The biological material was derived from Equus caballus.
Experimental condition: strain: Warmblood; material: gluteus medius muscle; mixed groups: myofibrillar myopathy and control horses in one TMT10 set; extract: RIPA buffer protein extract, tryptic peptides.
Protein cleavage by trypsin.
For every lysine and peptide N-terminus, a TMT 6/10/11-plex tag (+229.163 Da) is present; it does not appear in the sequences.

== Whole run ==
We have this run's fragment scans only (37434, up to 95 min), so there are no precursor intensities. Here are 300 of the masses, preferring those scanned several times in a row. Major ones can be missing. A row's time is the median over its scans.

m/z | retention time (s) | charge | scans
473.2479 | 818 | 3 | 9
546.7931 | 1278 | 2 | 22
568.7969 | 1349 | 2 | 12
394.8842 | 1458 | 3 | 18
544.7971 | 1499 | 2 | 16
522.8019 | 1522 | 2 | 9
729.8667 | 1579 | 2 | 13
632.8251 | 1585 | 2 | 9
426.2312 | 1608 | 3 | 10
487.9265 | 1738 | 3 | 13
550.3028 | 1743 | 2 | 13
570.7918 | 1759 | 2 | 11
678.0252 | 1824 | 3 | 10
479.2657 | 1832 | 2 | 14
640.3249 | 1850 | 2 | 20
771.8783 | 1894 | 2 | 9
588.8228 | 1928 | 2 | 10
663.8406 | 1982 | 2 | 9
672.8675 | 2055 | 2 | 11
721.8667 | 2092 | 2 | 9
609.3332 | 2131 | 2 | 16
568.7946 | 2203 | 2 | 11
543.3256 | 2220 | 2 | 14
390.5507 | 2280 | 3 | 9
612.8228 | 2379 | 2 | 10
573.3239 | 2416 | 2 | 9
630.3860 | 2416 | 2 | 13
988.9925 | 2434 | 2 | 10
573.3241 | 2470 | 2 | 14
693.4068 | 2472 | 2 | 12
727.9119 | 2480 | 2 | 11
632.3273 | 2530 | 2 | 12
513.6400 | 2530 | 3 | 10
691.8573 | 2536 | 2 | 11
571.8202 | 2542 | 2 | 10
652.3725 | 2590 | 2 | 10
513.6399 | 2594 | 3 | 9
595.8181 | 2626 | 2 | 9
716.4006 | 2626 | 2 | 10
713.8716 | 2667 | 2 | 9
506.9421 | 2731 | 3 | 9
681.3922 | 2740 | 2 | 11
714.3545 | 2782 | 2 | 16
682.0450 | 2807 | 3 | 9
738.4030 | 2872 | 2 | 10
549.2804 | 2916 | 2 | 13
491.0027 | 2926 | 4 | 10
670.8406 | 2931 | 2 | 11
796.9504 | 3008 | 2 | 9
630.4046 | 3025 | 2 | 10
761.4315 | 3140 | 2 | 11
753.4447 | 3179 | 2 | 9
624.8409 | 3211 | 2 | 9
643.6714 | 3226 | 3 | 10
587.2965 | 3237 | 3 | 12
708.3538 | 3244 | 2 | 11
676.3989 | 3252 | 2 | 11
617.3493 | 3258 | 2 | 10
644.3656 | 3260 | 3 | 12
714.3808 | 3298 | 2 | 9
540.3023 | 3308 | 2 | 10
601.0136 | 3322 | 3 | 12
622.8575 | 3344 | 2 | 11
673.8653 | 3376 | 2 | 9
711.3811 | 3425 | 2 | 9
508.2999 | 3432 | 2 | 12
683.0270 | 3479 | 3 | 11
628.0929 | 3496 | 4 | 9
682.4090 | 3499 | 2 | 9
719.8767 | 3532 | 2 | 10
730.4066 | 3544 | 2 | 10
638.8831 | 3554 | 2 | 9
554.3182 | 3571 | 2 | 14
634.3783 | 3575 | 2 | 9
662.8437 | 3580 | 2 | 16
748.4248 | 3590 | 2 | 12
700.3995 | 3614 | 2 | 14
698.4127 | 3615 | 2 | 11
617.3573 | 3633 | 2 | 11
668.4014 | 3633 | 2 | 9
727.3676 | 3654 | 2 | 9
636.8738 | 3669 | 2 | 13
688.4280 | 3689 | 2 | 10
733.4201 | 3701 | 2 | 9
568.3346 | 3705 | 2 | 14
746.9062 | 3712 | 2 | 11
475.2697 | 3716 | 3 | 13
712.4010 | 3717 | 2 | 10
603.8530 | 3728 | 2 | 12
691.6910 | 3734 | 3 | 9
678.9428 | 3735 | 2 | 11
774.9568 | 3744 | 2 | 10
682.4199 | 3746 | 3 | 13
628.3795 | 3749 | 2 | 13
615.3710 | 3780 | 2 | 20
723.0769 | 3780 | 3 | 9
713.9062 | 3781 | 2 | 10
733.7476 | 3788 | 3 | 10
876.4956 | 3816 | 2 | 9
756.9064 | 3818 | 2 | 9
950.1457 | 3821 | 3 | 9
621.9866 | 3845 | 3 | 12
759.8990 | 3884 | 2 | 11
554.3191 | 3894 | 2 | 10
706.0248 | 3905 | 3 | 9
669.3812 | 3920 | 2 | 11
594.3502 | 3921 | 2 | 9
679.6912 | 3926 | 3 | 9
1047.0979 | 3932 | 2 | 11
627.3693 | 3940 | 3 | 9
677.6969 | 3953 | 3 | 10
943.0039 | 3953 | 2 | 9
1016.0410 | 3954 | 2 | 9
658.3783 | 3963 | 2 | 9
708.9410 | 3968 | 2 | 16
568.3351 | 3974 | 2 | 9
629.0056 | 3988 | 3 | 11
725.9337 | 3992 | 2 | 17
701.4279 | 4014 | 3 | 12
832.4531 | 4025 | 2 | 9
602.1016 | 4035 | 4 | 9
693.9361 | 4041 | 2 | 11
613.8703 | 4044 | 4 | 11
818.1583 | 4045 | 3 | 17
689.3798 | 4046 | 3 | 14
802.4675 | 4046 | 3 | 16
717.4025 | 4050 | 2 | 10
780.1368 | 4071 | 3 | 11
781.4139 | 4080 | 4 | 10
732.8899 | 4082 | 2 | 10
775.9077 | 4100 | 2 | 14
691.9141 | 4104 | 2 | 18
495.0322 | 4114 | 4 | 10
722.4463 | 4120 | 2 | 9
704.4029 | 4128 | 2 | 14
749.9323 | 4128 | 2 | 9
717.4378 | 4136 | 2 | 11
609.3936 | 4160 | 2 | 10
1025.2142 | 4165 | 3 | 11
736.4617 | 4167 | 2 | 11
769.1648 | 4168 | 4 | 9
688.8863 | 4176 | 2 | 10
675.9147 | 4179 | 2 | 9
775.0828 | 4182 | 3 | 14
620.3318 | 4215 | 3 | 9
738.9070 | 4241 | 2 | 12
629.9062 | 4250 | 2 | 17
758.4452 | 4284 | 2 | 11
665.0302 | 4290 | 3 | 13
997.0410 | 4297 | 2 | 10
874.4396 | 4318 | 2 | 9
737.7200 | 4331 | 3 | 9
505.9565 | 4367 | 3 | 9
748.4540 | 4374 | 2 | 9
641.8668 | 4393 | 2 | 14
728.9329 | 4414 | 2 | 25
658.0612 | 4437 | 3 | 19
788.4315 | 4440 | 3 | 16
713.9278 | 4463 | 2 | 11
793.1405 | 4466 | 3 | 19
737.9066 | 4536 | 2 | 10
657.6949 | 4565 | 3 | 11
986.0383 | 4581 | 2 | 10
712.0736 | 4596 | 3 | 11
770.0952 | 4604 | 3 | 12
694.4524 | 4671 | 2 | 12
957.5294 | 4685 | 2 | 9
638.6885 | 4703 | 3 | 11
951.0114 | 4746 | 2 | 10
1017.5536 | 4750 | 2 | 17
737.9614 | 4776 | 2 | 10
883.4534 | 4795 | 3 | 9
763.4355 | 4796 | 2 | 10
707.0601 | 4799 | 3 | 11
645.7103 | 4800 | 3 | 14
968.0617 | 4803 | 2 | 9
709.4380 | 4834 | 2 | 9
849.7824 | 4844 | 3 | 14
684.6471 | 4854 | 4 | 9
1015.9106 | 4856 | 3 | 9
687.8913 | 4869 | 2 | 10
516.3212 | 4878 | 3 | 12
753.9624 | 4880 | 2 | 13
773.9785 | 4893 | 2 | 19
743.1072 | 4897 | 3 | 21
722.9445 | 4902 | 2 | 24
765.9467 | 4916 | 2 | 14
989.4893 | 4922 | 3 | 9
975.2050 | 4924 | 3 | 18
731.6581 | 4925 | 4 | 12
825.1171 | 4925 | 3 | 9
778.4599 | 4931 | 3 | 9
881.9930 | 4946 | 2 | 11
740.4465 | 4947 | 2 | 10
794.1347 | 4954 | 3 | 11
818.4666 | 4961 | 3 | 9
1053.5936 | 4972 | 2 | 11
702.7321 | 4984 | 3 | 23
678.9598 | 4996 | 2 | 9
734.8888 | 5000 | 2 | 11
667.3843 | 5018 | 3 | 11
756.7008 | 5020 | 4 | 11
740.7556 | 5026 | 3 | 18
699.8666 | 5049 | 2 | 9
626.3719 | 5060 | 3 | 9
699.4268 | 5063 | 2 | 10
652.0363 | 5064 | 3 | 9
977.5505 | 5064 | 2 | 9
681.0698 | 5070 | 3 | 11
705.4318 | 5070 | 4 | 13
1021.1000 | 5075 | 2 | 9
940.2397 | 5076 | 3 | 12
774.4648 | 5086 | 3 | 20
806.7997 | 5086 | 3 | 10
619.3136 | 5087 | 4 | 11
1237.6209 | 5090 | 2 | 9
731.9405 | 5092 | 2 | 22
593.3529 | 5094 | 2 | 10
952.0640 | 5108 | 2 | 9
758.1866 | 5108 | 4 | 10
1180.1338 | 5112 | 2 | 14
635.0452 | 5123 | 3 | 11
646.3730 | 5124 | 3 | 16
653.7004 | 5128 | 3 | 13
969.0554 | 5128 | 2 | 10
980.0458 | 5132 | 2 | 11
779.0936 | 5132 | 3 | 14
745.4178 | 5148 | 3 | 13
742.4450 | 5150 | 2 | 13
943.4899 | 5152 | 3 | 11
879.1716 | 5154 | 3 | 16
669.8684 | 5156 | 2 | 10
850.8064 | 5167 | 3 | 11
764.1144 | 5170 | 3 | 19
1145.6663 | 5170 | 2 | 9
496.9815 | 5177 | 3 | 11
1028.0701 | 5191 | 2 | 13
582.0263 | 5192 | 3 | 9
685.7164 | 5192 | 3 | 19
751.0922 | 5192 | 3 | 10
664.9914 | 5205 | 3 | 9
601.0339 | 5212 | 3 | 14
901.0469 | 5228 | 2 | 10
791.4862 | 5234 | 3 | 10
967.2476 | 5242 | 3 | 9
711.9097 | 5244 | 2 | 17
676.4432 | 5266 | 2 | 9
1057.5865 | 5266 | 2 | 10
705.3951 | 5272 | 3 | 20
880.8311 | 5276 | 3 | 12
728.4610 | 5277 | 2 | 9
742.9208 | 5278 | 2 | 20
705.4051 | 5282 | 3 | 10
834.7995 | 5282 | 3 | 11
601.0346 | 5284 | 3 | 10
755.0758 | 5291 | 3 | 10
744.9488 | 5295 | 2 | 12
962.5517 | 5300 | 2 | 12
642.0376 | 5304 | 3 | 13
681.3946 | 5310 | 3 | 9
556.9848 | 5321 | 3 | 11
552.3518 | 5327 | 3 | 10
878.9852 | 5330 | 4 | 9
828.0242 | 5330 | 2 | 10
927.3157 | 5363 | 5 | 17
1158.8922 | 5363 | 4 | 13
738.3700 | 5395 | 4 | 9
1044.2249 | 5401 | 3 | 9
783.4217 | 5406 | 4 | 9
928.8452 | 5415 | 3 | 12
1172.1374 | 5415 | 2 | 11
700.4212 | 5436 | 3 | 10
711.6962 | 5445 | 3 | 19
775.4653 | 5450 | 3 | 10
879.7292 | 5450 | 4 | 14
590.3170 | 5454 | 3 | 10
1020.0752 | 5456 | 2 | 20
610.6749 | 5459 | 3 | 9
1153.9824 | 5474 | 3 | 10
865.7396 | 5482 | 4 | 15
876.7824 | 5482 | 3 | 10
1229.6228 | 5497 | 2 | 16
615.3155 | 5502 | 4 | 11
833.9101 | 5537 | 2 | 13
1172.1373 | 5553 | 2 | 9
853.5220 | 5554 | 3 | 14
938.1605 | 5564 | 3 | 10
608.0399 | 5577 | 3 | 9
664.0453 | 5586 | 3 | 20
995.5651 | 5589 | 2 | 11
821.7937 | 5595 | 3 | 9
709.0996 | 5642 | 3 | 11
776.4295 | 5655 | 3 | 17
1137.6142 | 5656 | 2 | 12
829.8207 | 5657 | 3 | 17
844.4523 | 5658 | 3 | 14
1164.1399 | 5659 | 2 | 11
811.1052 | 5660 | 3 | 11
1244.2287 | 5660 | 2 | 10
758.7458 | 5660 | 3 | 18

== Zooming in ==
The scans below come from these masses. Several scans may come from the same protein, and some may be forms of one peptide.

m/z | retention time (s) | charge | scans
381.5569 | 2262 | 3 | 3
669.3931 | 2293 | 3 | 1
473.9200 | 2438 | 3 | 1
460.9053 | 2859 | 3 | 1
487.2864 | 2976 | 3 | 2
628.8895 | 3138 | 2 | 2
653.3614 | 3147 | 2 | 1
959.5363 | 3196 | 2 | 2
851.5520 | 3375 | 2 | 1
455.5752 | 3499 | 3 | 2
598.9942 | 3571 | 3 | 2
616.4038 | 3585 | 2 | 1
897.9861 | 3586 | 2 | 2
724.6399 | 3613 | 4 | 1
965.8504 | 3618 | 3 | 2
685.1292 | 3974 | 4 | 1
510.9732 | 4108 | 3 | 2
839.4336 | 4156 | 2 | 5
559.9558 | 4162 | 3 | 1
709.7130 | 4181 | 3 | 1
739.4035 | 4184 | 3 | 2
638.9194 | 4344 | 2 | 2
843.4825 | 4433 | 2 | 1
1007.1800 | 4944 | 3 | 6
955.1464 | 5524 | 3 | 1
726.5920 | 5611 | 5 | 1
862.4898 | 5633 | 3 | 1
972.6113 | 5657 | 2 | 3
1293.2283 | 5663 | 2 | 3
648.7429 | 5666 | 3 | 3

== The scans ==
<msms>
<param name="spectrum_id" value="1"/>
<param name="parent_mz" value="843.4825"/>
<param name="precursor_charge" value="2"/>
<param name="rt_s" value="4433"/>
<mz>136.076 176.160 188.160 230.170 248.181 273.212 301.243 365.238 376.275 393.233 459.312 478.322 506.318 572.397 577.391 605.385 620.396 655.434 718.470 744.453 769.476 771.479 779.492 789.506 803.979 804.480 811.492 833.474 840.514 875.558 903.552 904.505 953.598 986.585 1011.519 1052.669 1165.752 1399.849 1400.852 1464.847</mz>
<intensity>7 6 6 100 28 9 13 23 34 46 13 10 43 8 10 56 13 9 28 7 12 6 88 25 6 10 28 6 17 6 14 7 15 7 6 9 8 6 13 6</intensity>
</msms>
First choice: YLVLANM(ox)LM(ox)K
Probability: 99%
Other candidates: n/a
Marked peaks:
- immonium Y, 136.076
- tag ion, 230.170
- a1, 365.238
- y1, 376.275
- b1, 393.233
- y2-CH4SO, 459.312
- a2, 478.322
- b2, 506.318
- y3-CH4SO, 572.397
- a3, 577.391
- b3, 605.385
- b4, 718.470
- b5, 789.506
- precursor-CH4SO++, 811.492
- y5-CH4SO, 833.474
- a6, 875.558
- b6, 903.552
- y6-CH4SO, 904.505
- b7-CH4SO, 986.585

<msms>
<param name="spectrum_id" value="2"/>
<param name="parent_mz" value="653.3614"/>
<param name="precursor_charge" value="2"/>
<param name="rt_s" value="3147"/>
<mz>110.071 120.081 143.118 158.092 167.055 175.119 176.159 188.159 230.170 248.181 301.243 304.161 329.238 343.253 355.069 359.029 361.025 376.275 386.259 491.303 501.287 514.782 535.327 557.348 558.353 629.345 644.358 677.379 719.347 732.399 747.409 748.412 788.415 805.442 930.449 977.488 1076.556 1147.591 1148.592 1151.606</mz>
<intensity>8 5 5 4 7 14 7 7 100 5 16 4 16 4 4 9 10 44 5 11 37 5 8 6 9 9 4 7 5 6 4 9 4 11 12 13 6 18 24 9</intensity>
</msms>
First choice: VGDQWDK
Probability: 99%
Other candidates: n/a
Marked peaks:
- tag ion, 230.170
- a1, 301.243
- b1, 329.238
- y1, 376.275
- b2, 386.259
- y2, 491.303
- b3, 501.287
- b4, 629.345
- precursor-H2O++, 644.358
- y3, 677.379
- y4-NH3, 788.415
- y4, 805.442
- b6, 930.449
- y6, 977.488

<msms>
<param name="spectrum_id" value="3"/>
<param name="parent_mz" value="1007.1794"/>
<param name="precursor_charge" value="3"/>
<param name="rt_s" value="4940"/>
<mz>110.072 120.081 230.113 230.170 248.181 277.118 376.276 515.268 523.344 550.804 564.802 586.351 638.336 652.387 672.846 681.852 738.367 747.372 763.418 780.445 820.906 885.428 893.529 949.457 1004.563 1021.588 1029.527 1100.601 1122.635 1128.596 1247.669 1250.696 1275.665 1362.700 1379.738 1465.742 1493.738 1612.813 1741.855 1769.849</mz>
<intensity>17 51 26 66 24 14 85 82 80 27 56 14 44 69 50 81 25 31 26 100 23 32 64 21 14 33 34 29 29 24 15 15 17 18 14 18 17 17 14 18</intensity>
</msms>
First choice: RAEGANSNVFSMFEQTQIQEFK
Probability: 99%
Other candidates: n/a
Marked peaks:
- immonium F, 120.081
- int(QT), 230.113
- tag ion, 230.170
- int(FE), 277.118
- y1, 376.276
- b8++, 515.268
- y2, 523.344
- b9++, 564.802
- b3, 586.351
- b10++, 638.336
- y3, 652.387
- b11-H2O++, 672.846
- b11++, 681.852
- b12-H2O++, 738.367
- b12++, 747.372
- y4-NH3, 763.418
- y4, 780.445
- b13++, 820.906
- b14++, 885.428
- y5, 893.529
- b15++, 949.457
- y6-NH3, 1004.563
- y6, 1021.588
- b8, 1029.527
- a9, 1100.601
- y7, 1122.635
- b9, 1128.596
- a10, 1247.669
- y8, 1250.696
- b10, 1275.665
- b11, 1362.700
- y9, 1379.738
- a12, 1465.742
- b12, 1493.738
- a14, 1741.855
- b14, 1769.849

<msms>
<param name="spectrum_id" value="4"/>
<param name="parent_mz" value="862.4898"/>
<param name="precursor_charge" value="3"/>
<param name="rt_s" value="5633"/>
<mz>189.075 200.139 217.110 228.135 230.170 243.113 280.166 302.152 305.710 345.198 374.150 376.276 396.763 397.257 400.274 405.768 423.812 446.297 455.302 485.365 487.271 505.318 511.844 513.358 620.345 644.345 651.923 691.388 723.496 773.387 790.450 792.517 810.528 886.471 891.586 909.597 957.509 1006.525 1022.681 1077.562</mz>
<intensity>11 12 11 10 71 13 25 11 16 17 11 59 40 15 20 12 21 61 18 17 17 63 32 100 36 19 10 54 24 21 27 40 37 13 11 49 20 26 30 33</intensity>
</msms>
First choice: LGIPISVLMGANIASEVADEK
Probability: 99%
Other candidates: n/a
Marked peaks:
- int(NI-CO), 200.139
- int(NI), 228.135
- tag ion, 230.170
- int(GAN), 243.113
- int(LMG), 302.152
- int(MGAN), 374.150
- y1, 376.276
- b2, 400.274
- a3, 485.365
- y2, 505.318
- b3, 513.358
- y3, 620.345
- y4, 691.388
- b5, 723.496
- y13-H2O++, 773.387
- y5, 790.450
- b6-H2O, 792.517
- b6, 810.528
- b7-H2O, 891.586
- b7, 909.597
- y7, 1006.525
- b8, 1022.681
- y8, 1077.562

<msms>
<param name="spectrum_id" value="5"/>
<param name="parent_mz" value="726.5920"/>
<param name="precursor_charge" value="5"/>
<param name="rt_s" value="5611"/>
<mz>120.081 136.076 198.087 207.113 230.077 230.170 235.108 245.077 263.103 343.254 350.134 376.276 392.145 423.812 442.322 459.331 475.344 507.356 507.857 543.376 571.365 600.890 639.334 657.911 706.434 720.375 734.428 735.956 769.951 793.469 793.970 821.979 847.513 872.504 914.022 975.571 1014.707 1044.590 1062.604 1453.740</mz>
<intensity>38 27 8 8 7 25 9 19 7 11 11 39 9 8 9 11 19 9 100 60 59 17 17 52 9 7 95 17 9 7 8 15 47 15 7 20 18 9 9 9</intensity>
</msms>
First choice: IVEYLQSFDEITAM(ox)TGDGVNDAPALKK
Probability: 99%
Other candidates: n/a
Marked peaks:
- immonium F, 120.081
- immonium Y, 136.076
- int(SF-CO), 207.113
- int(ND), 230.077
- tag ion, 230.170
- int(SF), 235.108
- int(DE), 245.077
- int(FD), 263.103
- b1, 343.254
- int(SFD), 350.134
- y1, 376.276
- int(FDE), 392.145
- y3++, 423.812
- b2, 442.322
- y4++, 459.331
- y5++, 507.857
- y6++, 543.376
- b3, 571.365
- y7++, 600.890
- y8++, 657.911
- a4, 706.434
- b4, 734.428
- y10++, 735.956
- y11++, 793.469
- y11++ iso1, 793.970
- y12++, 821.979
- b5, 847.513
- y13++, 872.504
- b6, 975.571
- y5, 1014.707
- b7-H2O, 1044.590
- b7, 1062.604
- b10, 1453.740

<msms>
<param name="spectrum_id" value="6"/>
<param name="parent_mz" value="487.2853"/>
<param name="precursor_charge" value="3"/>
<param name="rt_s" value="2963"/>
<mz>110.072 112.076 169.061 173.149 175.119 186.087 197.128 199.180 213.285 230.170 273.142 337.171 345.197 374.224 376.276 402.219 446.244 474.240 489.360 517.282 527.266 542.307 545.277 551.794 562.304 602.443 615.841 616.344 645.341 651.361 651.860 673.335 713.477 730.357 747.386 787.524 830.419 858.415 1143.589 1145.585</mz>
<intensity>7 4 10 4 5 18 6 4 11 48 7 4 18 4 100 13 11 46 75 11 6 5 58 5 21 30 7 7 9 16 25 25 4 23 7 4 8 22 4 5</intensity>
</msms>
First choice: DEAQGQLLK
Probability: 99%
Other candidates: n/a
Marked peaks:
- int(QG), 186.087
- tag ion, 230.170
- b1, 345.197
- y1, 376.276
- a2, 446.244
- b2, 474.240
- y2, 489.360
- a3, 517.282
- b3-H2O, 527.266
- b3, 545.277
- y3, 602.443
- a4, 645.341
- b4, 673.335
- y4-NH3, 713.477
- b5, 730.357
- y5, 787.524
- a6, 830.419
- b6, 858.415

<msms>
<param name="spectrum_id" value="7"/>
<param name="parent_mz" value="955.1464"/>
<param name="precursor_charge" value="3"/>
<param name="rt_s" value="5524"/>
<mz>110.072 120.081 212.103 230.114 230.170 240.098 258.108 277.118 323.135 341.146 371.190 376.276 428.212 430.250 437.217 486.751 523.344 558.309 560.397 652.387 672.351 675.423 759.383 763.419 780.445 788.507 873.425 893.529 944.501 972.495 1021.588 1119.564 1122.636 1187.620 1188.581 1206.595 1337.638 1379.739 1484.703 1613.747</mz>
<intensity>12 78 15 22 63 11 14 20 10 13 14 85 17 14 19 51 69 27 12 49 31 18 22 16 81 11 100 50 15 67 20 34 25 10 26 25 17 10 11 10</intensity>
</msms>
Relative to scan 3, the neutral mass is about 156.10 Da lighter. Recurring here: scan 3's y1, y2, y3, y4, y5, y6, y7 and y9. Moved by the same mass: that scan's b3 to 430.250 (b2 here), b8 to 873.425 (b7 here), b9 to 972.495 (b8 here), b10 to 1119.564 (b9 here), b11 to 1206.595 (b10 here).
First choice: AEGANSNVFSMFEQTQIQEFK
Probability: 99%
Other candidates: n/a
Marked peaks:
- immonium F, 120.081
- int(QT-H2O), 212.103
- int(QT), 230.114
- tag ion, 230.170
- int(EQ-H2O), 240.098
- int(EQ), 258.108
- int(FE), 277.118
- int(IQE), 371.190
- y1, 376.276
- b2, 430.250
- y2, 523.344
- b4, 558.309
- y3, 652.387
- b5, 672.351
- b6, 759.383
- y4-NH3, 763.419
- y4, 780.445
- b7, 873.425
- y5, 893.529
- a8, 944.501
- b8, 972.495
- y6, 1021.588
- b9, 1119.564
- y7, 1122.636
- b10-H2O, 1188.581
- b10, 1206.595
- b11, 1337.638
- y9, 1379.739
- b12, 1484.703
- b13, 1613.747

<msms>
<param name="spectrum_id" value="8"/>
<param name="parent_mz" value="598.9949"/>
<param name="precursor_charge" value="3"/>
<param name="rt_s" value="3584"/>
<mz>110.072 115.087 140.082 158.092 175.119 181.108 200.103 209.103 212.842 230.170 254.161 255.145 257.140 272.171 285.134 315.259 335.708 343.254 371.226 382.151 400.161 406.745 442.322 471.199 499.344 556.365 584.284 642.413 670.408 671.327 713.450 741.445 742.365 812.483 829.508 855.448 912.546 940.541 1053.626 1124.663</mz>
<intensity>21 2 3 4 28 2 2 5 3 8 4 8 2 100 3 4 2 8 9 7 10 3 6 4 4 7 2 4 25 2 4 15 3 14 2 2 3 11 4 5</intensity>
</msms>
First choice: IVGGNAAQLAHFDPR
Probability: 99%
Other candidates: n/a
Marked peaks:
- immonium H, 110.072
- y1-NH3, 158.092
- y1, 175.119
- int(AH-CO), 181.108
- int(AQ), 200.103
- int(AH), 209.103
- tag ion, 230.170
- y2-H2O, 254.161
- y2-NH3, 255.145
- int(HF-CO), 257.140
- y2, 272.171
- int(HF), 285.134
- a1, 315.259
- b1, 343.254
- int(HFD), 400.161
- b2, 442.322
- int(AHFD), 471.199
- b3, 499.344
- b4, 556.365
- a5, 642.413
- b5, 670.408
- y5, 671.327
- a6, 713.450
- b6, 741.445
- y6, 742.365
- b7, 812.483
- y7, 855.448
- a8, 912.546
- b8, 940.541
- b9, 1053.626
- b10, 1124.663

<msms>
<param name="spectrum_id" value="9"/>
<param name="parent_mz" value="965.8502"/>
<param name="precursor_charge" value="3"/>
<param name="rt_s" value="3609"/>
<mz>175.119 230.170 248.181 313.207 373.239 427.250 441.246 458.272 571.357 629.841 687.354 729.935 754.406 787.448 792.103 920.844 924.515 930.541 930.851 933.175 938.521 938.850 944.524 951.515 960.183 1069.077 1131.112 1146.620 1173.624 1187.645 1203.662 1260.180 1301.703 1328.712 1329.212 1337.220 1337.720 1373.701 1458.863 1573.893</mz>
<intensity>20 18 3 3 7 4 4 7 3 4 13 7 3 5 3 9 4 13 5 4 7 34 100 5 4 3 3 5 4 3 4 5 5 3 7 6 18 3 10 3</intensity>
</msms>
First choice: M(ox)NLGVGAYRDDNGKPYVLPSVR
Probability: 90%
Other candidates: n/a
Marked peaks:
- y1, 175.119
- tag ion, 230.170
- b2-CH4SO, 427.250
- y4-NH3, 441.246
- y4, 458.272
- y5, 571.357
- y11++, 729.935
- y12++, 787.448
- y8, 930.541
- precursor-CH4SO+++, 944.524
- precursor-NH3+++, 960.183
- y19++, 1146.620
- y21++, 1260.180
- b11-CH4SO, 1373.701
- y11, 1458.863
- y12, 1573.893

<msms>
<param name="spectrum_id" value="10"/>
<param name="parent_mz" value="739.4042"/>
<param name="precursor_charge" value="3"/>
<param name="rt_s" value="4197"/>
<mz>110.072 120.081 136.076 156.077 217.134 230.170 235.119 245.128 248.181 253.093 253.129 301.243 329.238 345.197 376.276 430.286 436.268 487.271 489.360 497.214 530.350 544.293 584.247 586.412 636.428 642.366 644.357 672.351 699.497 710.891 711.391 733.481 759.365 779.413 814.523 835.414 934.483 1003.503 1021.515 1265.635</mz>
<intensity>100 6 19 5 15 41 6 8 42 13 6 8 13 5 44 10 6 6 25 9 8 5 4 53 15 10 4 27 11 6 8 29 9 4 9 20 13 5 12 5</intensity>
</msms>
First choice: DAAGQYVSPFHDIPLK
Probability: 99%
Other candidates: n/a
Marked peaks:
- immonium H, 110.072
- immonium F, 120.081
- immonium Y, 136.076
- int(PF-CO), 217.134
- tag ion, 230.170
- int(PF), 245.128
- int(HD), 253.093
- b1, 345.197
- y1, 376.276
- b3, 487.271
- y2, 489.360
- int(PFHD), 497.214
- b4, 544.293
- y3, 586.412
- a5, 644.357
- b5, 672.351
- y4, 699.497
- b12++, 759.365
- y5, 814.523
- b6, 835.414
- b7, 934.483
- b8-H2O, 1003.503
- b8, 1021.515
- b10, 1265.635

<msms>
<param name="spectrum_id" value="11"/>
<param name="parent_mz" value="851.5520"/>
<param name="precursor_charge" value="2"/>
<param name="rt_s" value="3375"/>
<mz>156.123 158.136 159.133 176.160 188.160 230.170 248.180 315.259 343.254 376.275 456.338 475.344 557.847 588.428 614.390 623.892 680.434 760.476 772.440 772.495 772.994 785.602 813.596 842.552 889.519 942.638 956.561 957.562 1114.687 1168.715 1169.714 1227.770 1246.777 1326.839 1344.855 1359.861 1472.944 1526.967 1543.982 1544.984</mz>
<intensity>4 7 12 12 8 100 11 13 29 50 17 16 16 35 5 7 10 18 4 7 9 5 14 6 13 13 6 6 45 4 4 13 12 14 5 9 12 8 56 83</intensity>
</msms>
First choice: LIKEGDIVK
Probability: 99%
Other candidates: n/a
Marked peaks:
- tag ion, 230.170
- a1, 315.259
- b1, 343.254
- y1, 376.275
- b2, 456.338
- y2, 475.344
- b6++, 557.847
- y3, 588.428
- b7++, 614.390
- y7++, 623.892
- y8++, 680.434
- y5, 760.476
- a3, 785.602
- b3, 813.596
- precursor-H2O++, 842.552
- y6, 889.519
- b4, 942.638
- b6, 1114.687
- b7, 1227.770
- y7, 1246.777
- b8, 1326.839
- y8, 1359.861

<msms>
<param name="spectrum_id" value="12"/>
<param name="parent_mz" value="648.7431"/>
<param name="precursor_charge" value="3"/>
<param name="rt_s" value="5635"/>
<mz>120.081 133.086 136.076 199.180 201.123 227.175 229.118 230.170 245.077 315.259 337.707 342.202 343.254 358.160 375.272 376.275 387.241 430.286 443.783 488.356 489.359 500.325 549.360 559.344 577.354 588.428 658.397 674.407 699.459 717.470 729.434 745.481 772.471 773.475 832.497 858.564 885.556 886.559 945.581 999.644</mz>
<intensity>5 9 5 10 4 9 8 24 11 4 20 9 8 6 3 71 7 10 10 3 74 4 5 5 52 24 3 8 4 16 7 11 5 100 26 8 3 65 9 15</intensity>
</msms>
First choice: ISFPVILLDEVLK
Probability: 99%
Other candidates: n/a
Marked peaks:
- immonium F, 120.081
- int(IL-CO), 199.180
- int(LD-CO), 201.123
- int(IL), 227.175
- int(LD), 229.118
- tag ion, 230.170
- int(DE), 245.077
- a1, 315.259
- int(LLD), 342.202
- b1, 343.254
- int(LDE), 358.160
- y1, 376.275
- b2, 430.286
- y2, 489.359
- a3, 549.360
- b3-H2O, 559.344
- b3, 577.354
- y3, 588.428
- b4, 674.407
- y4-H2O, 699.459
- y4, 717.470
- a5, 745.481
- b5, 773.475
- y5, 832.497
- a6, 858.564
- b6, 886.559
- y6, 945.581
- b7, 999.644

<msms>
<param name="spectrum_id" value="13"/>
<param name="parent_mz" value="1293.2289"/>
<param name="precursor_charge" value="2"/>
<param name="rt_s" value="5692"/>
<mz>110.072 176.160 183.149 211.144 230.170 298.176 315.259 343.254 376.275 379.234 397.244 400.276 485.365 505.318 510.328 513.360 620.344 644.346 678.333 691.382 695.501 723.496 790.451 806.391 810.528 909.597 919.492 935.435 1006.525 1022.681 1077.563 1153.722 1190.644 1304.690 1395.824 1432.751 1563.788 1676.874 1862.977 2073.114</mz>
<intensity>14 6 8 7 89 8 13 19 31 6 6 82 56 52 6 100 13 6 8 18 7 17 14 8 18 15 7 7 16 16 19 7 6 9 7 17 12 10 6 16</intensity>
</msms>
The same neutral mass as scan 4, at another charge. The peaks in common include that scan's b8, y1, y2, y3, y4, y5, y7 and y8.
First choice: LGIPISVLMGANIASEVADEK
Probability: 99%
Other candidates: n/a
Marked peaks:
- int(IP-CO), 183.149
- int(IP), 211.144
- tag ion, 230.170
- int(PIS), 298.176
- a1, 315.259
- b1, 343.254
- y1, 376.275
- int(PISV), 397.244
- b2, 400.276
- a3, 485.365
- y2, 505.318
- int(PISVL), 510.328
- b3, 513.360
- y3, 620.344
- y4, 691.382
- a5, 695.501
- b5, 723.496
- y5, 790.451
- b6, 810.528
- b7, 909.597
- y6, 919.492
- y7, 1006.525
- b8, 1022.681
- y8, 1077.563
- b9, 1153.722
- y9, 1190.644
- y10, 1304.690
- b12, 1395.824
- y12, 1432.751
- y13, 1563.788
- y14, 1676.874
- y16, 1862.977
- y18, 2073.114

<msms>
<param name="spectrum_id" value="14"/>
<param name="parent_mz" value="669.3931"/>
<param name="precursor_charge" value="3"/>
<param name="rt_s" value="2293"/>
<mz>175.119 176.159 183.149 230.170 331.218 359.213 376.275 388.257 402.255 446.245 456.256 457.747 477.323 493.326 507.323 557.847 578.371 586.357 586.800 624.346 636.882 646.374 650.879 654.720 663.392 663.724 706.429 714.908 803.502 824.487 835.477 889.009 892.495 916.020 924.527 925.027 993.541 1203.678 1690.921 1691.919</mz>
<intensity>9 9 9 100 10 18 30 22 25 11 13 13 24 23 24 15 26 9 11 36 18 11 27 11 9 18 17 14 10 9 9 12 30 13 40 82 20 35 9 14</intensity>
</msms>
First choice: ESKPLTGEQTTK
Probability: 99%
Other candidates: n/a
Marked peaks:
- tag ion, 230.170
- a1, 331.218
- b1, 359.213
- y1, 376.275
- b3++, 402.255
- b2, 446.245
- y2, 477.323
- b5++, 507.323
- b6++, 557.847
- y3, 578.371
- b7++, 586.357
- b8++, 650.879
- precursor-H2O+++, 663.392
- precursor-NH3+++, 663.724
- y4, 706.429
- b9++, 714.908
- b3, 803.502
- y11++, 824.487
- y5, 835.477
- y6, 892.495
- y7, 993.541
- y9, 1203.678

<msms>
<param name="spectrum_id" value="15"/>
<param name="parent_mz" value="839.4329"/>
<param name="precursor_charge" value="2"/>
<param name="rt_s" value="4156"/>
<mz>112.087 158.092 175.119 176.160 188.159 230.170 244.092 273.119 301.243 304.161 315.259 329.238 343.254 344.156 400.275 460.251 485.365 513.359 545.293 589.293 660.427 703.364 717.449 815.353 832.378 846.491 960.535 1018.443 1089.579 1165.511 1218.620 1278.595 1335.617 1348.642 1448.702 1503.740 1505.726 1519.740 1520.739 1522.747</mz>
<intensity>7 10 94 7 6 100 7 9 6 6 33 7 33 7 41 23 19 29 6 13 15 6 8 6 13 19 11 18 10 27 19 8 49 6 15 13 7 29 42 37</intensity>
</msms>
First choice: IGIFGENEEVADR
Probability: 99%
Other candidates: n/a
Marked peaks:
- immonium R-NH3, 112.087
- y1-NH3, 158.092
- y1, 175.119
- tag ion, 230.170
- int(EN), 244.092
- y2-NH3, 273.119
- a1, 315.259
- b1, 343.254
- y3-NH3, 344.156
- b2, 400.275
- y4, 460.251
- a3, 485.365
- b3, 513.359
- y5, 589.293
- b4, 660.427
- b5, 717.449
- y7-NH3, 815.353
- y7, 832.378
- b6, 846.491
- b7, 960.535
- y9, 1018.443
- b8, 1089.579
- y10, 1165.511
- b9, 1218.620
- y11, 1278.595
- y12, 1335.617
- b12, 1503.740

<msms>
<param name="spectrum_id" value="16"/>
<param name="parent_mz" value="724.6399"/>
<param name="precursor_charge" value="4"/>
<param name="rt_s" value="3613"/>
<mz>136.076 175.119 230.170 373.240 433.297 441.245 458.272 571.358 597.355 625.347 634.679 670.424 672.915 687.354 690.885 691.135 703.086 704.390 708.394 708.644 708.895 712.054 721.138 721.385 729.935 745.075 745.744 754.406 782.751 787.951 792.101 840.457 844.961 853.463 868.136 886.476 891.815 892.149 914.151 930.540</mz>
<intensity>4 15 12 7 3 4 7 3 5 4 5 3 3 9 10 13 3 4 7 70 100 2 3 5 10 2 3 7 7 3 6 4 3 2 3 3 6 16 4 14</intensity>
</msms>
The same neutral mass as scan 9, at another charge and at about the same time. The peaks in common include that scan's y1, y4, y5, y8 and y11++.
First choice: M(ox)NLGVGAYRDDNGKPYVLPSVR
Probability: 90%
Other candidates: n/a
Marked peaks:
- immonium Y, 136.076
- y1, 175.119
- tag ion, 230.170
- y4-NH3, 441.245
- y4, 458.272
- y5, 571.358
- b4-CH4SO, 597.355
- y6, 670.424
- y10++, 672.915
- precursor-CH4SO++++, 708.644
- precursor-CH4SO++++ iso1, 708.895
- y11++, 729.935
- y18+++, 745.744
- y21+++, 840.457
- y13++, 844.961
- y8, 930.540

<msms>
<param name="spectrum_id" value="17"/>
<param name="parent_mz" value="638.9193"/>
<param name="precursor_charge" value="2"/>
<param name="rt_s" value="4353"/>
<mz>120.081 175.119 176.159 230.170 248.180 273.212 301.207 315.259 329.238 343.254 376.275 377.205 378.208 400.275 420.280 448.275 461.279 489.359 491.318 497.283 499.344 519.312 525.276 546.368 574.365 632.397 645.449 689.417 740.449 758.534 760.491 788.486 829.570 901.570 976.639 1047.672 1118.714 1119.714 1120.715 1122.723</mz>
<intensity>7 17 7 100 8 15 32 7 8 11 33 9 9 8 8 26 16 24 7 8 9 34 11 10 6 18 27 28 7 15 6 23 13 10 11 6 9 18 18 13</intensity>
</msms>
First choice: AFALGVIK
Probability: 99%
Other candidates: n/a
Marked peaks:
- immonium F, 120.081
- tag ion, 230.170
- a1, 273.212
- b1, 301.207
- y1, 376.275
- a2, 420.280
- b2, 448.275
- y2, 489.359
- a3, 491.318
- b3, 519.312
- b4, 632.397
- y4, 645.449
- b5, 689.417
- y5, 758.534
- a6, 760.491
- b6, 788.486
- y6, 829.570
- b7, 901.570
- y7, 976.639

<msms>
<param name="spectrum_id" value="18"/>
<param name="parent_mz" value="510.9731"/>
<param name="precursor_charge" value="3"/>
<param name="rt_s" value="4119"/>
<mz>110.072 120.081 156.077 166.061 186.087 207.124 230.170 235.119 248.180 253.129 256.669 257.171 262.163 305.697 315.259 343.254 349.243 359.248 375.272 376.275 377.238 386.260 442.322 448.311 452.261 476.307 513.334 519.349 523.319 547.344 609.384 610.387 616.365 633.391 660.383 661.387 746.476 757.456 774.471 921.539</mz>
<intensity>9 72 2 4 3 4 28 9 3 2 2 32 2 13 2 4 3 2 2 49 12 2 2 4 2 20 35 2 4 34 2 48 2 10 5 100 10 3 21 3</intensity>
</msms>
First choice: FVANIFPHK
Probability: 99%
Other candidates: n/a
Marked peaks:
- immonium H, 110.072
- immonium F, 120.081
- int(AN), 186.087
- int(PH-CO), 207.124
- tag ion, 230.170
- int(PH), 235.119
- y2++, 257.171
- y3++, 305.697
- a1, 349.243
- y1-NH3, 359.248
- y1, 376.275
- b1, 377.238
- a2, 448.311
- b2, 476.307
- y2, 513.334
- a3, 519.349
- b3, 547.344
- y3, 610.387
- a4, 633.391
- b4, 661.387
- a5, 746.476
- y4, 757.456
- b5, 774.471
- b6, 921.539

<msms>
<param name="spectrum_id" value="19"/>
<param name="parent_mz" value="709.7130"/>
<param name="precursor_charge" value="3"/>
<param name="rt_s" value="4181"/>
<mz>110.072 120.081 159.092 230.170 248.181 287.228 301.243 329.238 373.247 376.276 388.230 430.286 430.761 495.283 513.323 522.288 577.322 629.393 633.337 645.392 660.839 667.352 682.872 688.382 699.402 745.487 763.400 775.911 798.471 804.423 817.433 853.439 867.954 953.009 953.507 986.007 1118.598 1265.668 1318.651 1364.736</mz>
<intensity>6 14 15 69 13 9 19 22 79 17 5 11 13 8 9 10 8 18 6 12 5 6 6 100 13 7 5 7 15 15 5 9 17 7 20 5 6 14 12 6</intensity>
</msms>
First choice: VTM(ox)WVFEEDVGGRK
Probability: 99%
Other candidates: n/a
Marked peaks:
- immonium F, 120.081
- immonium W, 159.092
- tag ion, 230.170
- a1, 301.243
- b1, 329.238
- y5++, 373.247
- y1, 376.276
- b2, 430.286
- y6++, 430.761
- y7++, 495.283
- b3-CH4SO, 513.323
- b3, 577.322
- y4-NH3, 629.393
- y9++, 633.337
- y10++, 682.872
- precursor-CH4SO+++, 688.382
- b4-CH4SO, 699.402
- y5, 745.487
- b4, 763.400
- y11++, 775.911
- b5-CH4SO, 798.471
- y8, 1118.598
- y9, 1265.668
- b9-CH4SO, 1318.651
- y10, 1364.736

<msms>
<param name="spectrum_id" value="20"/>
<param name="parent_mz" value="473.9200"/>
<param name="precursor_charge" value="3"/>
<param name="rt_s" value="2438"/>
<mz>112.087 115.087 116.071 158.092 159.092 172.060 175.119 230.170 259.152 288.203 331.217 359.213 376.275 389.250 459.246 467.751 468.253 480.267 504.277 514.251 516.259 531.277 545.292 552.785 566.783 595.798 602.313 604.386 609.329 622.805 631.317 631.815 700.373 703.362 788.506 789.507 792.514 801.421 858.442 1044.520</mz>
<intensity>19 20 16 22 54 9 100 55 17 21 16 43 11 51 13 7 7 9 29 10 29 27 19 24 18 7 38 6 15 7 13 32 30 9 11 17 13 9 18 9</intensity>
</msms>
First choice: EWGTGRDTLR
Probability: 99%
Other candidates: n/a
Marked peaks:
- immonium R-NH3, 112.087
- y1-NH3, 158.092
- immonium W, 159.092
- y1, 175.119
- tag ion, 230.170
- y2, 288.203
- a1, 331.217
- b1, 359.213
- y3, 389.250
- y4, 504.277
- b7++, 516.259
- y9++, 531.277
- b2, 545.292
- b8++, 566.783
- b3, 602.313
- y6-NH3, 700.373
- b4, 703.362
- y7-NH3, 801.421
- y8-NH3, 858.442
- y9-NH3, 1044.520

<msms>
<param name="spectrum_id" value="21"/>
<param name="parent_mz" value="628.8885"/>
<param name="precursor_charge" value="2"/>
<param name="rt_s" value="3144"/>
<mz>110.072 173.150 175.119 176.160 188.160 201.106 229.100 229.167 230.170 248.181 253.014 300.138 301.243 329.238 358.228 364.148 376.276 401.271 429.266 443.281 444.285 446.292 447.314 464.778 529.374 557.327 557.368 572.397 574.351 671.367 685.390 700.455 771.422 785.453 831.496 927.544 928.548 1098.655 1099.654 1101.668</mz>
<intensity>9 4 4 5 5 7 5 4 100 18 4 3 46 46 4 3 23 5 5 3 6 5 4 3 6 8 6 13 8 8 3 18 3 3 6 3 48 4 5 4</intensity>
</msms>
First choice: VPMAGPVK
Probability: 99%
Other candidates: n/a
Marked peaks:
- int(PM-CO), 201.106
- int(PM), 229.100
- tag ion, 230.170
- int(PMA), 300.138
- a1, 301.243
- b1, 329.238
- y1, 376.276
- y7++, 464.778
- b3, 557.327
- y3, 572.397
- b5, 685.390
- y5, 700.455
- y6, 831.496
- y7, 928.548

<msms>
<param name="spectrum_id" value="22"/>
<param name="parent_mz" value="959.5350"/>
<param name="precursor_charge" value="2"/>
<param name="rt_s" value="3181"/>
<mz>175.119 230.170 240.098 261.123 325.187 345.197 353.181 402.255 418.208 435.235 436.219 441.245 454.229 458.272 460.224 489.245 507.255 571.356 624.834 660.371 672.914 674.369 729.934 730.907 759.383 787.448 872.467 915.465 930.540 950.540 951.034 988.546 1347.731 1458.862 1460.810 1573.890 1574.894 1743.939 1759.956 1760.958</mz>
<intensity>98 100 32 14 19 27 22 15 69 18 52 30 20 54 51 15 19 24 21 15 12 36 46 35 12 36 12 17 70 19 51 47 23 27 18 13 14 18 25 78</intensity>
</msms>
Against scan 9, this peptide measures about 977.47 Da lighter. Shared peaks include scan 9's y1, y4, y5, y8, y11, y11++, y12 and y12++.
First choice: DDNGKPYVLPSVR
Probability: 99%
Other candidates: n/a
Marked peaks:
- y1, 175.119
- tag ion, 230.170
- int(PY), 261.123
- b1, 345.197
- y4-NH3, 441.245
- y4, 458.272
- b2, 460.224
- y5, 571.356
- b7++, 624.834
- y10++, 672.914
- b8++, 674.369
- y11++, 729.934
- b9++, 730.907
- y12++, 787.448
- y8, 930.540
- precursor-H2O++, 950.540
- precursor-NH3++, 951.034
- b5, 988.546
- b8, 1347.731
- y11, 1458.862
- b9, 1460.810
- y12, 1573.890
- y12 iso1, 1574.894

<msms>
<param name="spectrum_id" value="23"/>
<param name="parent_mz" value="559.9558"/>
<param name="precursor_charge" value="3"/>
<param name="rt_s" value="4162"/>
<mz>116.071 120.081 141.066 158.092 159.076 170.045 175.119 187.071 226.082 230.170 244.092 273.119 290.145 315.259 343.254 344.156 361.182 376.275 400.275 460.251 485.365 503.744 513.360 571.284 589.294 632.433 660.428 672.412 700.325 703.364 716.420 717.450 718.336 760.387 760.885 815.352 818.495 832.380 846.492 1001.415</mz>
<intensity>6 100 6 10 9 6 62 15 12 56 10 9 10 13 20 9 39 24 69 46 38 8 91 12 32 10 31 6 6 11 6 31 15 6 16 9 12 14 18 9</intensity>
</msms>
Same neutral mass as scan 15, at another charge and at about the same time. The peaks in common include scan 15's b3, b4, b5, b6, y1, y4, y5 and y7.
First choice: IGIFGENEEVADR
Probability: 99%
Other candidates: n/a
Marked peaks:
- immonium F, 120.081
- y1-NH3, 158.092
- int(GE-CO), 159.076
- y1, 175.119
- int(GE), 187.071
- int(EN-H2O), 226.082
- tag ion, 230.170
- int(EN), 244.092
- y2-NH3, 273.119
- y2, 290.145
- a1, 315.259
- b1, 343.254
- y3-NH3, 344.156
- y3, 361.182
- b2, 400.275
- y4, 460.251
- a3, 485.365
- b3, 513.360
- y5-H2O, 571.284
- y5, 589.294
- a4, 632.433
- b4, 660.428
- y6-H2O, 700.325
- b5, 717.450
- y6, 718.336
- y7-NH3, 815.352
- a6, 818.495
- y7, 832.380
- b6, 846.492
- y9-NH3, 1001.415

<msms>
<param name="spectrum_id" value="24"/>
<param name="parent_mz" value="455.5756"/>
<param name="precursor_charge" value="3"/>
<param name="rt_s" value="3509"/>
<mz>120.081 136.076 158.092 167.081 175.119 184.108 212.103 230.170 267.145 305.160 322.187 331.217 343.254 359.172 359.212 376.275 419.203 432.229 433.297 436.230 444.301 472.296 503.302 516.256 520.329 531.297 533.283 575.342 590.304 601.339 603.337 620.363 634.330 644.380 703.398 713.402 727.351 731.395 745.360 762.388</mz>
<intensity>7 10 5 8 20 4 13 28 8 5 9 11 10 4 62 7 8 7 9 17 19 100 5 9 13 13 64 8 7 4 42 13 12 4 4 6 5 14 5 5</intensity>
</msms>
First choice: ELMQTPNFR
Probability: 99%
Other candidates: n/a
Marked peaks:
- immonium F, 120.081
- y1-NH3, 158.092
- y1, 175.119
- int(PN-CO), 184.108
- int(PN), 212.103
- tag ion, 230.170
- y4++, 267.145
- y2-NH3, 305.160
- y2, 322.187
- a1, 331.217
- int(PNF), 359.172
- b1, 359.212
- y3-NH3, 419.203
- y3, 436.230
- a2, 444.301
- b2, 472.296
- y4-NH3, 516.256
- y4, 533.283
- a3, 575.342
- b3, 603.337
- y5, 634.330
- a4, 703.398
- b4, 731.395
- y6-NH3, 745.360
- y6, 762.388

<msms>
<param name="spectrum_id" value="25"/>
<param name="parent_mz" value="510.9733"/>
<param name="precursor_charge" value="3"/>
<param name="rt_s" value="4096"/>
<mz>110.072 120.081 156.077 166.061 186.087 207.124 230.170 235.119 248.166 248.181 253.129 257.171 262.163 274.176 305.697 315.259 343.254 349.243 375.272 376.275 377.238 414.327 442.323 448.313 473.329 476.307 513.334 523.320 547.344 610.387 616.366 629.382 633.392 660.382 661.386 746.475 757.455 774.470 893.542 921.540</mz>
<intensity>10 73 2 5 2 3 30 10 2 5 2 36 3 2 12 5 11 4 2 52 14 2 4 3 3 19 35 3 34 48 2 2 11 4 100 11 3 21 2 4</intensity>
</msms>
The same precursor as scan 18 and at about the same time. Shared peaks include that scan's b5, b6, y1, y2, y2++, y3, y3++ and y4.
First choice: FVANIFPHK
Probability: 99%
Other candidates: n/a
Marked peaks:
- immonium H, 110.072
- immonium F, 120.081
- int(AN), 186.087
- int(PH-CO), 207.124
- tag ion, 230.170
- int(PH), 235.119
- y2++, 257.171
- y3++, 305.697
- a1, 349.243
- y1, 376.275
- b1, 377.238
- a2, 448.313
- b2, 476.307
- y2, 513.334
- b3, 547.344
- y3, 610.387
- a4, 633.392
- b4, 661.386
- a5, 746.475
- y4, 757.455
- b5, 774.470
- a6, 893.542
- b6, 921.540

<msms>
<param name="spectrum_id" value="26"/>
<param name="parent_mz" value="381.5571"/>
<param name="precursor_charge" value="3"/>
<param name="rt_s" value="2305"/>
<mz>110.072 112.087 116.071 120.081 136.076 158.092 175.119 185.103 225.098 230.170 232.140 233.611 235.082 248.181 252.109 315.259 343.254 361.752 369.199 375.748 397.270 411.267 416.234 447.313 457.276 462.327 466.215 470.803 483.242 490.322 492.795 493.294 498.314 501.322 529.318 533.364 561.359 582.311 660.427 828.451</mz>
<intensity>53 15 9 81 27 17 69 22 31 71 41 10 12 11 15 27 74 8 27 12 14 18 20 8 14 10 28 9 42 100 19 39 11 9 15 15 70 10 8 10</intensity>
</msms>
First choice: IFAVNHGR
Probability: 99%
Other candidates: n/a
Marked peaks:
- immonium H, 110.072
- immonium R-NH3, 112.087
- immonium F, 120.081
- y1-NH3, 158.092
- y1, 175.119
- y3++, 185.103
- tag ion, 230.170
- y2, 232.140
- y4-NH3++, 233.611
- int(NH), 252.109
- a1, 315.259
- b1, 343.254
- y3, 369.199
- a2, 462.327
- y4-NH3, 466.215
- y4, 483.242
- b2, 490.322
- a3, 533.364
- b3, 561.359
- y5, 582.311
- b4, 660.427

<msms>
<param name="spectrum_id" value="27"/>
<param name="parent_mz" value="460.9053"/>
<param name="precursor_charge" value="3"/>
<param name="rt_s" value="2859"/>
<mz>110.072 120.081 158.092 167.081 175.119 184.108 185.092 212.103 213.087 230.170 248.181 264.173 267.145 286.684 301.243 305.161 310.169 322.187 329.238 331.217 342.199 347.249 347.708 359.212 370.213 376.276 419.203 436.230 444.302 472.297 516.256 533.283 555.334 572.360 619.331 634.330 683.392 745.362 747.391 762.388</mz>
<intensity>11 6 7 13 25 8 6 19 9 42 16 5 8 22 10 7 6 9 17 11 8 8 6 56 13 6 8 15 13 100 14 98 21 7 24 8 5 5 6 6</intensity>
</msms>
Against scan 24, this peptide measures about 15.99 Da heavier. Shared peaks include scan 24's b2, y1, y2, y3, y4, y4++, y5 and y6. Moved by the same mass: scan 24's b3 to 619.331, b4 to 747.391.
First choice: ELM(ox)QTPNFR
Probability: 99%
Other candidates: n/a
Marked peaks:
- immonium F, 120.081
- y1-NH3, 158.092
- y1, 175.119
- int(PN-CO), 184.108
- int(PN), 212.103
- tag ion, 230.170
- y4++, 267.145
- y2-NH3, 305.161
- y2, 322.187
- a1, 331.217
- b1, 359.212
- y3-NH3, 419.203
- y3, 436.230
- a2, 444.302
- b2, 472.297
- y4-NH3, 516.256
- y4, 533.283
- b3-CH4SO, 555.334
- b3, 619.331
- y5, 634.330
- b4-CH4SO, 683.392
- y6-NH3, 745.362
- b4, 747.391
- y6, 762.388

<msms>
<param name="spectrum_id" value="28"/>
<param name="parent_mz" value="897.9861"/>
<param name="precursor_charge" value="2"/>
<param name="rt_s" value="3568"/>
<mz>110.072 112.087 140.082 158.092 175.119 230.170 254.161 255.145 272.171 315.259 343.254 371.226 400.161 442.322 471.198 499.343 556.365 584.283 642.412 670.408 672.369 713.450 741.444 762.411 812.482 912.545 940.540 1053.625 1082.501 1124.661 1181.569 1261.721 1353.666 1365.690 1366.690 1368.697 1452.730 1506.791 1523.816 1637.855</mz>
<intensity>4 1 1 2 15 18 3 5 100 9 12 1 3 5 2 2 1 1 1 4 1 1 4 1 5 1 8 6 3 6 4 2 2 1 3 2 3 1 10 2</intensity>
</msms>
Same neutral mass as scan 8, in a different charge state and at about the same time. Recurring here: scan 8's b5, b6, b7, b8, b9, b10, y1 and y2.
First choice: IVGGNAAQLAHFDPR
Probability: 99%
Other candidates: n/a
Marked peaks:
- immonium H, 110.072
- immonium R-NH3, 112.087
- y1-NH3, 158.092
- y1, 175.119
- tag ion, 230.170
- y2-H2O, 254.161
- y2-NH3, 255.145
- y2, 272.171
- a1, 315.259
- b1, 343.254
- int(HFD), 400.161
- b2, 442.322
- int(AHFD), 471.198
- b3, 499.343
- b4, 556.365
- a5, 642.412
- b5, 670.408
- a6, 713.450
- b6, 741.444
- b13++, 762.411
- b7, 812.482
- a8, 912.545
- b8, 940.540
- b9, 1053.625
- b10, 1124.661
- b11, 1261.721
- y13, 1353.666
- y14, 1452.730
- b13-NH3, 1506.791
- b13, 1523.816

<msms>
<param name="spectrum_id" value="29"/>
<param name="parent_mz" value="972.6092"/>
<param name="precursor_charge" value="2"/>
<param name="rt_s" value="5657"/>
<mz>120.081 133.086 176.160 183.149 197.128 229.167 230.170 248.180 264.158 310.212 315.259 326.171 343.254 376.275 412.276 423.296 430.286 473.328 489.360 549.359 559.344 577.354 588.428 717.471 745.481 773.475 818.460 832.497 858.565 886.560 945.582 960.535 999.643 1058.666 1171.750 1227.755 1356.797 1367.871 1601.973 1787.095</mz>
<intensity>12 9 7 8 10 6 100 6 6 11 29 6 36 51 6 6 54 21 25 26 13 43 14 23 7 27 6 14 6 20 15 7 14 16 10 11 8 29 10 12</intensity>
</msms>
The same neutral mass as scan 12, at another charge and at about the same time. Recurring here: scan 12's b6, b7, y1, y2, y3, y4, y5 and y6.
First choice: ISFPVILLDEVLK
Probability: 99%
Other candidates: n/a
Marked peaks:
- immonium F, 120.081
- int(PV), 197.128
- tag ion, 230.170
- int(PVI), 310.212
- a1, 315.259
- b1, 343.254
- y1, 376.275
- b2-H2O, 412.276
- int(PVIL), 423.296
- b2, 430.286
- y2, 489.360
- a3, 549.359
- b3-H2O, 559.344
- b3, 577.354
- y3, 588.428
- y4, 717.471
- a5, 745.481
- b5, 773.475
- y5, 832.497
- a6, 858.565
- b6, 886.560
- y6, 945.582
- b7, 999.643
- y7, 1058.666
- y8, 1171.750
- b9, 1227.755
- b10, 1356.797
- y10, 1367.871
- y12, 1601.973

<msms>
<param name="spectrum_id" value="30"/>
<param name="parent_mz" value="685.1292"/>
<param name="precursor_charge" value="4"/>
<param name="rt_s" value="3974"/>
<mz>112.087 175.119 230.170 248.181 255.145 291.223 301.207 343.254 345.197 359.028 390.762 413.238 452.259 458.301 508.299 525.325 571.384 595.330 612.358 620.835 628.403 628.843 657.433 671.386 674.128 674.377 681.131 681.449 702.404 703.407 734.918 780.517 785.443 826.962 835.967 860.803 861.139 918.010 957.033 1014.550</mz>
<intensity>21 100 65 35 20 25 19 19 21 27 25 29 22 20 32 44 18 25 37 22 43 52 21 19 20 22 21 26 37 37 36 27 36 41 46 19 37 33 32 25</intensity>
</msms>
First choice: DTLTSRPAQGIVTTLENVSPPRR
Probability: 90%
Other candidates: n/a
Marked peaks:
- immonium R-NH3, 112.087
- y1, 175.119
- tag ion, 230.170
- b1, 345.197
- y7++, 413.238
- b6++, 452.259
- y4-NH3, 508.299
- y4, 525.325
- y5-NH3, 595.330
- y5, 612.358
- b10++, 628.843
- b12++, 734.918
- b13++, 785.443
- b14-H2O++, 826.962
- b14++, 835.967
- y17++, 918.010
- b16++, 957.033

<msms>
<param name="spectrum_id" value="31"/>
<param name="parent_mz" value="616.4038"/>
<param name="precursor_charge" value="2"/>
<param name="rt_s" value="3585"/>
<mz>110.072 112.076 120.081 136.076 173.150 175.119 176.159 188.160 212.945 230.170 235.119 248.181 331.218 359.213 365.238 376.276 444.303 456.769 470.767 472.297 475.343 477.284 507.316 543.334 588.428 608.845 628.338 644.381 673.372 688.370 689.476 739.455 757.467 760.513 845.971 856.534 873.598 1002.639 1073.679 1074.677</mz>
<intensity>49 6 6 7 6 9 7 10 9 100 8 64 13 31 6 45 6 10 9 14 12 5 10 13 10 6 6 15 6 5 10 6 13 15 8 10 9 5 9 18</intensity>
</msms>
First choice: EIATLVK
Probability: 99%
Other candidates: n/a
Marked peaks:
- tag ion, 230.170
- a1, 331.218
- b1, 359.213
- y1, 376.276
- a2, 444.303
- b2, 472.297
- y2, 475.343
- b3, 543.334
- y3, 588.428
- b4, 644.381
- y4, 689.476
- b5-H2O, 739.455
- b5, 757.467
- y5, 760.513
- b6, 856.534
- y6, 873.598

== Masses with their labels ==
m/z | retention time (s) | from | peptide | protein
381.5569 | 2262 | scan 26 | IFAVNHGR | FN1
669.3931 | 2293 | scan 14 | ESKPLTGEQTTK | FN1
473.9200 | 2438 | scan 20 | EWGTGRDTLR | ATP2A1
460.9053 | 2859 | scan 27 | ELM(ox)QTPNFR | GPD1
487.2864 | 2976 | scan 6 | DEAQGQLLK | GPD1
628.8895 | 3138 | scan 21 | VPMAGPVK | ATP2A1
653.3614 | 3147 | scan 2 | VGDQWDK | FN1
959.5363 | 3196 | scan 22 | DDNGKPYVLPSVR | GOT2
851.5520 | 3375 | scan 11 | LIKEGDIVK | ATP5F1A
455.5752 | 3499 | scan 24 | ELMQTPNFR | GPD1
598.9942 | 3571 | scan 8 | IVGGNAAQLAHFDPR | GPD1
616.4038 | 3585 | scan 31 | EIATLVK | GOT2
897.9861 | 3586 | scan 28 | IVGGNAAQLAHFDPR | GPD1
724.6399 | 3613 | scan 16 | M(ox)NLGVGAYRDDNGKPYVLPSVR | GOT2
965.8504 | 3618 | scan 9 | M(ox)NLGVGAYRDDNGKPYVLPSVR | GOT2
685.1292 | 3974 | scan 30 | DTLTSRPAQGIVTTLENVSPPRR | FN1
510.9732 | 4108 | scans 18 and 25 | FVANIFPHK | PPA2
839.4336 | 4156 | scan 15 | IGIFGENEEVADR | ATP2A1
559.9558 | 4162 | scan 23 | IGIFGENEEVADR | ATP2A1
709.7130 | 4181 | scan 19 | VTM(ox)WVFEEDVGGRK | GPD1
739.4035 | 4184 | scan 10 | DAAGQYVSPFHDIPLK | PPA2
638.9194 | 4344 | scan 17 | AFALGVIK | PPA2
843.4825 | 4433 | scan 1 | YLVLANM(ox)LM(ox)K | COP9 signalosome complex subunit 2 (K9KB56)
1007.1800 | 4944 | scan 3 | RAEGANSNVFSMFEQTQIQEFK | MYL2
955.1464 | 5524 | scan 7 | AEGANSNVFSMFEQTQIQEFK | MYL2
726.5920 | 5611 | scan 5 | IVEYLQSFDEITAM(ox)TGDGVNDAPALKK | ATP2A1
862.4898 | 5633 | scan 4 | LGIPISVLMGANIASEVADEK | GPD1
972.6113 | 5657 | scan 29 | ISFPVILLDEVLK | ATP2A1
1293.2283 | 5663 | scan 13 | LGIPISVLMGANIASEVADEK | GPD1
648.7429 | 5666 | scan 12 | ISFPVILLDEVLK | ATP2A1

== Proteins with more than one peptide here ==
- Scans 2, 14, 26 and 30: 4 peptides of Fibronectin (FN1, Q28377). These scans cover residues 480-486, 977-996 and 1888-1910 of its 2477 residues.
- Scans 3 and 7: 2 peptides of Myosin light chain 2 (MYL2, A0A3Q2HCS5). These scans cover residues 9-30 of its 151 residues.
- Scans 4, 6, 8, 13, 19, 24, 27 and 28: 5 peptides of Glycerol-3-phosphate dehydrogenase [NAD(+)] (GPD1, A0A3Q2HV72). These scans cover residues 21-49, 140-160 and 170-187 of its 290 residues.
- Scans 5, 12, 15, 20, 21, 23 and 29: 5 peptides of Calcium-transporting ATPase (ATP2A1, A0A5F5PZQ9). These scans cover residues 534-541, 550-559, 638-650, 686-712 and 972-984 of its 1000 residues.
- Scans 9, 16, 22 and 31: 3 peptides of Aspartate aminotransferase, mitochondrial (GOT2, P08907). These scans cover residues 31-52 and 199-205 of its 401 residues.
- Scans 10, 17, 18 and 25: 3 peptides of inorganic diphosphatase (PPA2, A0A3Q2I8U5). These scans cover residues 51-66, 110-118 and 244-251 of its 330 residues.